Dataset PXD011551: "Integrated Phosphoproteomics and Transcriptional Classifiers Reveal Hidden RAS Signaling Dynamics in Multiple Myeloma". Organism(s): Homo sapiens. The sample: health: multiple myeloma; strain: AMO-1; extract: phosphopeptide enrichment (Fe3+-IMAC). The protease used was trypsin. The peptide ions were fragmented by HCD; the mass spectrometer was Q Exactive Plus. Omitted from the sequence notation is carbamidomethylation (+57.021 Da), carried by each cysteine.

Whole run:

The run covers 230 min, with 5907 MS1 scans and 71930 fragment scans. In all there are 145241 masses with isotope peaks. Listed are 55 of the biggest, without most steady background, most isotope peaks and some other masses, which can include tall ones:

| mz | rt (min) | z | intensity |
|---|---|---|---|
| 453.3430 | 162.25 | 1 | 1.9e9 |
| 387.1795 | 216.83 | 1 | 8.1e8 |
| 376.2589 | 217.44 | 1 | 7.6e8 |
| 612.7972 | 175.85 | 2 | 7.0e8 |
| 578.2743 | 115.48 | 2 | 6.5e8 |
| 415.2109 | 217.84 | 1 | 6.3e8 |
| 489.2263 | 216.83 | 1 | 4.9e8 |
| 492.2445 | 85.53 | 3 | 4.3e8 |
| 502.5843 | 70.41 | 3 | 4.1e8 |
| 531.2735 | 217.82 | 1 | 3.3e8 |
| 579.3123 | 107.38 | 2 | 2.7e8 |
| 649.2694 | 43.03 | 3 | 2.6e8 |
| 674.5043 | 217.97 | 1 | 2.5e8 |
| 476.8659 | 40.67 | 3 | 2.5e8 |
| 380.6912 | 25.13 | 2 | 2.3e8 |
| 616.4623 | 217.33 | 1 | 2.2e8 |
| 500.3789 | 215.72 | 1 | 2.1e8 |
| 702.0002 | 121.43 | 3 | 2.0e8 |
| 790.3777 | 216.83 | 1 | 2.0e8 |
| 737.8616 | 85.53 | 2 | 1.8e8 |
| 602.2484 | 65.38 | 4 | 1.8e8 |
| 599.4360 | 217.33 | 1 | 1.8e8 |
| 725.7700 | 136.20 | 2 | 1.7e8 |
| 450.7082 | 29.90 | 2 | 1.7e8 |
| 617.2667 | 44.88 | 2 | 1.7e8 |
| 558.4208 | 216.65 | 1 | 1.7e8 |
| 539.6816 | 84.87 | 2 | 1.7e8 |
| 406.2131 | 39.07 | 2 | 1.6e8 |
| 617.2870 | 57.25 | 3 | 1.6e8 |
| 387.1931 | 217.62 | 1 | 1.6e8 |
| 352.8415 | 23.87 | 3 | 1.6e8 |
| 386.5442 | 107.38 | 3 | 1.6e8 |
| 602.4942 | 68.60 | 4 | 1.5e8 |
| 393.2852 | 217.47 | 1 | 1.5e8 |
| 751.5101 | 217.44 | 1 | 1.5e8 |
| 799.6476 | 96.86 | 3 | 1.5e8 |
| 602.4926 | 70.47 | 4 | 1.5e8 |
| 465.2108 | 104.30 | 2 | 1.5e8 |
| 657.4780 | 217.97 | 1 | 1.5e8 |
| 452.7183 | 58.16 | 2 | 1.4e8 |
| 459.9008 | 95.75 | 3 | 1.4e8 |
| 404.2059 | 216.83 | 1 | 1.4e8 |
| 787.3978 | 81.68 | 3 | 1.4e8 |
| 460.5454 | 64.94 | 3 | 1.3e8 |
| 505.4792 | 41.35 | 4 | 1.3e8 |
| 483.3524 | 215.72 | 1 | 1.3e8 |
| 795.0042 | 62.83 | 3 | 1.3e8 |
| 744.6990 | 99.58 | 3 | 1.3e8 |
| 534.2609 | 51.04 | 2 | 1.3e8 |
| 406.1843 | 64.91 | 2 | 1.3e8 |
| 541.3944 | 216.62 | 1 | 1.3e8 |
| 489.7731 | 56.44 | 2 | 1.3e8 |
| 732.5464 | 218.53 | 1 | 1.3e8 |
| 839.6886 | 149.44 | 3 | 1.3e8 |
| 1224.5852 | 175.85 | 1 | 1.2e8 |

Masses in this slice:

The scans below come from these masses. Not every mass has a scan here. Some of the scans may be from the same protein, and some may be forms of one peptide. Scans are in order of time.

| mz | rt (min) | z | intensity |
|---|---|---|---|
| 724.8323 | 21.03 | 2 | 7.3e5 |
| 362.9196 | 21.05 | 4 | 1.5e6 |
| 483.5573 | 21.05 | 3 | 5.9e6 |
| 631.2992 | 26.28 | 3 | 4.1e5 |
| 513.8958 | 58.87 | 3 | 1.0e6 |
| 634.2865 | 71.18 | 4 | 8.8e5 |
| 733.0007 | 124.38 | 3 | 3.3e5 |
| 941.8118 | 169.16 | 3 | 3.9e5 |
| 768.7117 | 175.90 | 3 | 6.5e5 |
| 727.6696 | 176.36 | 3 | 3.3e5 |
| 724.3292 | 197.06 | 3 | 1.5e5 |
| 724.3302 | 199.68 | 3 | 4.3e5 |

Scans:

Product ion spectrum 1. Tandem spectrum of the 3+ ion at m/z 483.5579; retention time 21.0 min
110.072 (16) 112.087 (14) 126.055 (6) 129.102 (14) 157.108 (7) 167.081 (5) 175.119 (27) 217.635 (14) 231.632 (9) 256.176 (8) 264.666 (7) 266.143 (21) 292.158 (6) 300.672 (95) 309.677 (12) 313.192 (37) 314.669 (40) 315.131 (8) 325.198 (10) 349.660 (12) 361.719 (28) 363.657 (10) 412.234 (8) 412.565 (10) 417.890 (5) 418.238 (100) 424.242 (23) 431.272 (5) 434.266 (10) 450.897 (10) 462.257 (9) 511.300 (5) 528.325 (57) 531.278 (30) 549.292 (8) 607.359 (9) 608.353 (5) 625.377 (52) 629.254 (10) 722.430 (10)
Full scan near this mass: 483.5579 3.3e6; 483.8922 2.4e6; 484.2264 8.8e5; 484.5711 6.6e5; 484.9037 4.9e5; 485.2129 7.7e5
First choice: RVS[Phospho]HS[Phospho]PPPKQR
Confidence in the match: 0.99
From: Serine/arginine repetitive matrix protein 1 (SRRM1, Q8IYB3)
Ions assigned:
110.072 imm. H
112.087 imm. R-17
157.108 y1-18
175.119 y1
231.632 b4-98^2+
256.176 b2
264.666 y4^2+
313.192 y5^2+
315.131 b5-98^2+
325.198 b3-98
361.719 y6^2+
363.657 b6-98^2+
431.272 y3
450.897 prec-98^3+
462.257 b4-98
511.300 y4-17
528.325 y4
608.353 y5-17
625.377 y5
629.254 b5-98
722.430 y6

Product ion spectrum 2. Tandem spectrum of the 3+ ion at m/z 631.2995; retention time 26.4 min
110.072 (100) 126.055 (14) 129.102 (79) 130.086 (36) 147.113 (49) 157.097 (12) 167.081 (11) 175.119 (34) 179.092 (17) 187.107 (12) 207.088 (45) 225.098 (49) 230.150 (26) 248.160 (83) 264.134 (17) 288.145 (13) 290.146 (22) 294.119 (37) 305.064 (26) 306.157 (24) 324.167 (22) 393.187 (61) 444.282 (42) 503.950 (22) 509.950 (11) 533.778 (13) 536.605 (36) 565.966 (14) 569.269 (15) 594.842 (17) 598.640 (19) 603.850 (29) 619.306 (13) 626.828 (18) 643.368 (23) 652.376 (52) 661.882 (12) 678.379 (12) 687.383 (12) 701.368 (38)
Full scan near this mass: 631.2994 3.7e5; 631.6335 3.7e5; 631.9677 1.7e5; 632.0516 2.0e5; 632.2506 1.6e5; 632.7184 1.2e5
First choice: VSHS[Phospho]PPPKQRSS[Phospho]PVTK
Confidence in the match: 0.70
Alternatives: VSHS[Phospho]PPPKQRS[Phospho]SPVTK (0.15)
From: Serine/arginine repetitive matrix protein 1 (SRRM1, Q8IYB3)
Ions assigned (top candidate):
110.072 imm. H
129.102 y1-18
130.086 y1-17
147.113 y1
187.107 b2
207.088 internal-SH-18
225.098 internal-SH
230.150 y2-18
248.160 y2
305.064 internal-HS[Phospho]
306.157 b3-18
324.167 b3
393.187 b4-98
444.282 y4
569.269 y14^3+
598.640 prec-98^3+
603.850 y11-98^2+
652.376 y12-98^2+
701.368 y12^2+

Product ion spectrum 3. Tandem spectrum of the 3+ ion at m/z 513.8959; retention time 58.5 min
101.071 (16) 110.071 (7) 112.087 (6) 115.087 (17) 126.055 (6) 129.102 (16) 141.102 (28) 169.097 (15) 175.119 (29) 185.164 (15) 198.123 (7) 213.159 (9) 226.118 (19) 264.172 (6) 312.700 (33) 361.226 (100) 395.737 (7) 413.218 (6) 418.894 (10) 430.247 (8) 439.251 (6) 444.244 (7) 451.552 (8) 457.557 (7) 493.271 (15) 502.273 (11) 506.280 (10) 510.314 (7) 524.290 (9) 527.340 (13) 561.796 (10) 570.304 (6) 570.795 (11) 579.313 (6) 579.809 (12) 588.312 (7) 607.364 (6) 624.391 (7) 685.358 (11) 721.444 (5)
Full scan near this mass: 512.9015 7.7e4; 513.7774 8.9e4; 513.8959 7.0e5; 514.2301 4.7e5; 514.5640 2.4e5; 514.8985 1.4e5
First choice: APQTS[Phospho]SS[Phospho]PPPVRR
Confidence in the match: 0.50
Alternatives: APQT[Phospho]SSS[Phospho]PPPVRR (0.40)
From: Serine/arginine repetitive matrix protein 1 (SRRM1, Q8IYB3)
Ions assigned (top candidate):
101.071 imm. Q
112.087 imm. R-17
141.102 a2
169.097 b2
175.119 y1
198.123 internal-PQ-28
226.118 internal-PQ
264.172 y4^2+
312.700 y5^2+
361.226 y6^2+
395.737 y7-98^2+
439.251 y8-98^2+
510.314 y4-17
527.340 y4
607.364 y5-17
624.391 y5
721.444 y6

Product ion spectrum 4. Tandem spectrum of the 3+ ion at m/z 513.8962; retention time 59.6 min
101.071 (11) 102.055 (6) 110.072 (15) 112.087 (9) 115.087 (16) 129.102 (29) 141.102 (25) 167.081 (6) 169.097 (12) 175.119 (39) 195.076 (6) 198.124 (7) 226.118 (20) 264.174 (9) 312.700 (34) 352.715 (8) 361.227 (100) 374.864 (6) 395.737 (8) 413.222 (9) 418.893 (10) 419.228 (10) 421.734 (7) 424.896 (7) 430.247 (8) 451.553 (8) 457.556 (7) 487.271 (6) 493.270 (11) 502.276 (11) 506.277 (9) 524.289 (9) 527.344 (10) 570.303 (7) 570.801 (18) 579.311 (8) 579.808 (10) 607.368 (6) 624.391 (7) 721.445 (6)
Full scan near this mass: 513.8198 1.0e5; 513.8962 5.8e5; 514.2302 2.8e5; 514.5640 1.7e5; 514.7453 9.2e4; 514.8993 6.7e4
First choice: APQT[Phospho]SSS[Phospho]PPPVRR
Confidence in the match: 0.35
Alternatives: APQTS[Phospho]SS[Phospho]PPPVRR (0.35); APQTSS[Phospho]S[Phospho]PPPVRR (0.20)
From: Serine/arginine repetitive matrix protein 1 (SRRM1, Q8IYB3)
Ions assigned (top candidate):
101.071 imm. Q
112.087 imm. R-17
141.102 a2
169.097 b2
175.119 y1
198.124 internal-PQ-28
226.118 internal-PQ
264.174 y4^2+
312.700 y5^2+
352.715 y6-17^2+
361.227 y6^2+
395.737 y7-98^2+
527.344 y4
607.368 y5-17
624.391 y5
721.445 y6

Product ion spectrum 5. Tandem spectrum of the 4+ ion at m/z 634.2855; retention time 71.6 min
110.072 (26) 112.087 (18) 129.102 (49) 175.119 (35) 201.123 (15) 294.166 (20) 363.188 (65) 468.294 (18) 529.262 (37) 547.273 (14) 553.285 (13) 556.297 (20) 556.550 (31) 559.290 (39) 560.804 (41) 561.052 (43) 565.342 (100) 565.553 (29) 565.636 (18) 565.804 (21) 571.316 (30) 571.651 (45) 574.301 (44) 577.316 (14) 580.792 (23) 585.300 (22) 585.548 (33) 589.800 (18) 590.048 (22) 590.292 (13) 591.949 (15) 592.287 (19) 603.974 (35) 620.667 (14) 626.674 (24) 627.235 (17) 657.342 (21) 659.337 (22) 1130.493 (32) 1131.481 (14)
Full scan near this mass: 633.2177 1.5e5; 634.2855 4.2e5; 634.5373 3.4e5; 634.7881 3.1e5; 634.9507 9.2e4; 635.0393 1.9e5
First choice: RHS[Phospho]PS[Phospho]PRPRAPQTSSS[Phospho]PPPVR
Confidence in the match: 0.35
Alternatives: RHS[Phospho]PSPRPRAPQTS[Phospho]SS[Phospho]PPPVR (0.15); RHS[Phospho]PSPRPRAPQTSS[Phospho]S[Phospho]PPPVR (0.10); RHS[Phospho]PSPRPRAPQT[Phospho]SSS[Phospho]PPPVR (0.05)
From: Serine/arginine repetitive matrix protein 1 (SRRM1, Q8IYB3), if the peptide is right
Ions assigned (top candidate):
110.072 imm. H
112.087 imm. R-17
175.119 y1
294.166 b2
363.188 b3-98
468.294 y4
565.342 y5
603.974 y16^3+
627.235 b5-98

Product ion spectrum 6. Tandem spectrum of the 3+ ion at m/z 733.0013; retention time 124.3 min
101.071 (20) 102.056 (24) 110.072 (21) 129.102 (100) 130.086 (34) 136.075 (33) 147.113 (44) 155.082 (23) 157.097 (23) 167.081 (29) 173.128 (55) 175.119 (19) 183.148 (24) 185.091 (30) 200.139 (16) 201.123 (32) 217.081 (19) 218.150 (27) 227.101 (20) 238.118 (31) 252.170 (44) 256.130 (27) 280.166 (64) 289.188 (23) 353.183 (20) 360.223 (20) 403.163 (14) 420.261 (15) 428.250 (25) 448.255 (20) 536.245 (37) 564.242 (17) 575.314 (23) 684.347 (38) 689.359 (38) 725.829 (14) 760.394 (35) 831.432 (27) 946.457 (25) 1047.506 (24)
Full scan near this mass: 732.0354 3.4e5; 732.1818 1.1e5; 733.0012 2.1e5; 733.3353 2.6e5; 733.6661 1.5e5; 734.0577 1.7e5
First choice: VSS[Phospho]PLPSPSAM[Oxidation]TDAANSQAAAK
Confidence in the match: 0.70
Alternatives: VS[Phospho]SPLPSPSAM[Oxidation]TDAANSQAAAK (0.15); VSSPLPS[Phospho]PSAM[Oxidation]TDAANSQAAAK (0.10)
From: Transcriptional repressor p66-beta (GATAD2B, Q8WXI9)
Ions assigned (top candidate):
101.071 imm. Q
129.102 y1-18
130.086 y1-17
147.113 y1
200.139 y2-18
201.123 y2-17
218.150 y2
256.130 b3-98
289.188 y3
353.183 b4-98
360.223 y4
403.163 internal-PSAM[Oxidation]
536.245 a5
564.242 b5
575.314 y6
689.359 y7
760.394 y8
831.432 y9
946.457 y10
1047.506 y11

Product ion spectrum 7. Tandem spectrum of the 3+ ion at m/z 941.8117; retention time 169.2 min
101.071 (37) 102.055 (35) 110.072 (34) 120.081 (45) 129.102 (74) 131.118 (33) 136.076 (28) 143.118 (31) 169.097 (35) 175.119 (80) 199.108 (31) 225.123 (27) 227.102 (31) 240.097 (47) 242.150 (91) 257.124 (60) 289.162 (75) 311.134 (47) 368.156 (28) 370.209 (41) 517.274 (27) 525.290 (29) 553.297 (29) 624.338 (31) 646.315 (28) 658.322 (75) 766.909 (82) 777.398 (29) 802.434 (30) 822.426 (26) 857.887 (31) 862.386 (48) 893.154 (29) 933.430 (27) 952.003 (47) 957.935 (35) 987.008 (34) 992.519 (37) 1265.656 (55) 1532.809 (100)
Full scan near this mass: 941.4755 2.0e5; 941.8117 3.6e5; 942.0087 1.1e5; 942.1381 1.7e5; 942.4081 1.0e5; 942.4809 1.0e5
First choice: LQQQAALS[Phospho]PTTAPAVSSVSKQETIMR at M+1
Confidence in the match: 0.90
From: Transcriptional repressor p66-beta (GATAD2B, Q8WXI9)
Ions assigned:
101.071 imm. Q
102.055 imm. E
175.119 y1
225.123 b2-17
242.150 b2
370.209 b3
766.909 y14^2+
777.398 y6
802.434 y15^2+
952.003 y18^2+
992.519 y8
1265.656 y11
1532.809 y14

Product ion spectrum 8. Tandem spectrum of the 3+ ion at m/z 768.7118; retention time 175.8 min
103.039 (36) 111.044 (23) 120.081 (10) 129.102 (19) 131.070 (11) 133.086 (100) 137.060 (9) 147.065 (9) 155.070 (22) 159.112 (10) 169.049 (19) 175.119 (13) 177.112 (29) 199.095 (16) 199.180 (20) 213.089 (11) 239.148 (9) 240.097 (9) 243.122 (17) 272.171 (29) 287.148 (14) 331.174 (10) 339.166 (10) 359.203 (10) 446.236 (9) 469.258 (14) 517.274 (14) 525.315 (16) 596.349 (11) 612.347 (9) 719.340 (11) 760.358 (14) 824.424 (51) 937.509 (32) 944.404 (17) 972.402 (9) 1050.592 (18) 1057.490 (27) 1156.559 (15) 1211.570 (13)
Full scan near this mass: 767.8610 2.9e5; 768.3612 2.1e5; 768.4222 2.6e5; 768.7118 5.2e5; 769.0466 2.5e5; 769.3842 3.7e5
First choice: GRLTPSPDIIVLS[Phospho]DNEASSPR
Confidence in the match: 0.99
From: Transcriptional repressor p66-beta (GATAD2B, Q8WXI9)
Ions assigned:
175.119 y1
272.171 y2
359.203 y3
446.236 y4
469.258 b9^2+
517.274 y5
525.315 b5
612.347 b6
760.358 y7
824.424 b8
937.509 b9
944.404 y9-98
1050.592 b10
1057.490 y10-98
1156.559 y11-98

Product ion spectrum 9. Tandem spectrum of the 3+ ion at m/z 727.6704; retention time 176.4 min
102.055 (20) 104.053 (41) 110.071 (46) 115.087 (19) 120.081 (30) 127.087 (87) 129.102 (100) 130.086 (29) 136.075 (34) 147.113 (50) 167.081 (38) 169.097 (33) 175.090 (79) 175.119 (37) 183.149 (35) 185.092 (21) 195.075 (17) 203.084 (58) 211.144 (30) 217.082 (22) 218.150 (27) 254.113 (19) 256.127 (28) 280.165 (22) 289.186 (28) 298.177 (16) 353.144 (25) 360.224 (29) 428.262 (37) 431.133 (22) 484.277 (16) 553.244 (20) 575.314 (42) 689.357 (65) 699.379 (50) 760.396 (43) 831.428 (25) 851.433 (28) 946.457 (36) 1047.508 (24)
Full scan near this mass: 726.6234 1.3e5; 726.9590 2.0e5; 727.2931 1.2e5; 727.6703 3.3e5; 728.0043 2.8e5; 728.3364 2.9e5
First choice: VSSPLPS[Phospho]PSAMTDAANSQAAAK
Confidence in the match: 0.65
Alternatives: VSSPLPSPS[Phospho]AMTDAANSQAAAK (0.25)
From: Transcriptional repressor p66-beta (GATAD2B, Q8WXI9)
Ions assigned (top candidate):
104.053 imm. M
129.102 y1-18
130.086 y1-17
147.113 y1
169.097 b2-18
218.150 y2
256.127 b3-18
280.165 internal-SPL-18
289.186 y3
298.177 internal-SPL
360.224 y4
484.277 b5
575.314 y6
689.357 y7
760.396 y8
831.428 y9
946.457 y10
1047.508 y11

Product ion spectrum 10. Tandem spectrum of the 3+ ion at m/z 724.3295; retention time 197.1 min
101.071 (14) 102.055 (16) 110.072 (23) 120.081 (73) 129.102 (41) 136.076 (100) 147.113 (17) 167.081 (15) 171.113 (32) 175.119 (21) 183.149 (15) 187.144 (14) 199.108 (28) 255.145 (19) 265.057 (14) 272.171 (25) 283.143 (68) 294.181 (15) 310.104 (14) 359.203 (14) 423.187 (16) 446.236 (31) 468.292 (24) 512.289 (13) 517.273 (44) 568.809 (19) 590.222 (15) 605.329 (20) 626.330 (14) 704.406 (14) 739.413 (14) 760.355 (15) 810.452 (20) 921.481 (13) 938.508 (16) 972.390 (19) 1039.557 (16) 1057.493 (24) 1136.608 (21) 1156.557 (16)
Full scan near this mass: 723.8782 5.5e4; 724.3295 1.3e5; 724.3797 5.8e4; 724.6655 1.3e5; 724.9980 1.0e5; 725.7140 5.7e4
Compared with scan 8, the neutral mass is about 133.15 Da lighter. Recurring here: scan 8's y1, y2, y3, y4, y5 and y7.
First choice: LT[Phospho]PSPDIIVLS[Phospho]DNEASSPR
Confidence in the match: 0.55
Alternatives: LTPS[Phospho]PDIIVLS[Phospho]DNEASSPR (0.40)
From: Transcriptional repressor p66-beta (GATAD2B, Q8WXI9)
Ions assigned (top candidate):
102.055 imm. E
175.119 y1
255.145 y2-17
272.171 y2
294.181 b3-98
359.203 y3
446.236 y4
517.273 y5
760.355 y7
1057.493 y10-98
1156.557 y11-98

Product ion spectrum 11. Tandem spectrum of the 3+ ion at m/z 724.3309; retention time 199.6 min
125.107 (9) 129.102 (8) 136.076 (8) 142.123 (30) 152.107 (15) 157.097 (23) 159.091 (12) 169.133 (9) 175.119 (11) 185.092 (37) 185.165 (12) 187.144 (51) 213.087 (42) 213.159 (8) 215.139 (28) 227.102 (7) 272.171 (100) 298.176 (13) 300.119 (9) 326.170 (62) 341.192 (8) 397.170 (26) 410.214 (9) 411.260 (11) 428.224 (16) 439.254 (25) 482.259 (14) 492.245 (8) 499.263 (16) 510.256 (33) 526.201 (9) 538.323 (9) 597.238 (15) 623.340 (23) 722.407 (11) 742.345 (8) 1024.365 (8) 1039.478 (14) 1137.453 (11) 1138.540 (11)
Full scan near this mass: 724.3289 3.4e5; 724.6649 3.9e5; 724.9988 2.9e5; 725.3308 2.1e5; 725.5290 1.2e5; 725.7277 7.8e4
First choice: LTPSPDIIVLS[Phospho]DNEASS[Phospho]PR
Confidence in the match: 0.95
From: Transcriptional repressor p66-beta (GATAD2B, Q8WXI9)
Ions assigned:
175.119 y1
187.144 a2
215.139 b2
272.171 y2
300.119 internal-SPD
326.170 internal-PDI
341.192 y3-98
397.170 internal-PSPD
428.224 y4-98
439.254 internal-PDII
499.263 y5-98
510.256 internal-PSPDI
526.201 y4
538.323 internal-PDIIV
597.238 y5
623.340 internal-PSPDII
742.345 y7-98
1024.365 y9-98
1137.453 y10-98

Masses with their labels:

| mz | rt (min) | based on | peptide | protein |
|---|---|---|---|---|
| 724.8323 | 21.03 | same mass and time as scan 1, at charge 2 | RVS[Phospho]HS[Phospho]PPPKQR | SRRM1 |
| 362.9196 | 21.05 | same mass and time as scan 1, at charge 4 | RVS[Phospho]HS[Phospho]PPPKQR | SRRM1 |
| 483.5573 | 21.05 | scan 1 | RVS[Phospho]HS[Phospho]PPPKQR | SRRM1 |
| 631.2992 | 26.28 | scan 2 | VSHS[Phospho]PPPKQRSS[Phospho]PVTK (site uncertain) | SRRM1 |
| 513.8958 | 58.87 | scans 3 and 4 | APQTS[Phospho]SS[Phospho]PPPVRR (site uncertain) | SRRM1 |
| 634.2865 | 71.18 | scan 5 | RHS[Phospho]PS[Phospho]PRPRAPQTSSS[Phospho]PPPVR (only a guess) | SRRM1, if the peptide is right |
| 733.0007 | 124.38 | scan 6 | VSS[Phospho]PLPSPSAM[Oxidation]TDAANSQAAAK (site uncertain) | GATAD2B |
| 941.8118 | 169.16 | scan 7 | LQQQAALS[Phospho]PTTAPAVSSVSKQETIMR at M+1 | GATAD2B |
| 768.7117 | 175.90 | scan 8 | GRLTPSPDIIVLS[Phospho]DNEASSPR | GATAD2B |
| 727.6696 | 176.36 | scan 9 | VSSPLPS[Phospho]PSAMTDAANSQAAAK (site uncertain) | GATAD2B |
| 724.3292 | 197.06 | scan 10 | LT[Phospho]PSPDIIVLS[Phospho]DNEASSPR (site uncertain) | GATAD2B |
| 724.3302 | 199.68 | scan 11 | LTPSPDIIVLS[Phospho]DNEASS[Phospho]PR | GATAD2B |

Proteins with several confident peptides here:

- Scans 1, 2, 3 and 4: 3 peptides of Serine/arginine repetitive matrix protein 1 (SRRM1, Q8IYB3). These scans cover residues 634-650 and 690-702 of its 904 residues. Scan 5 may belong here too.
- Scans 6, 7, 8, 9, 10 and 11: 4 peptides of Transcriptional repressor p66-beta (GATAD2B, Q8WXI9). These scans cover residues 117-137, 332-353 and 479-504 of its 593 residues.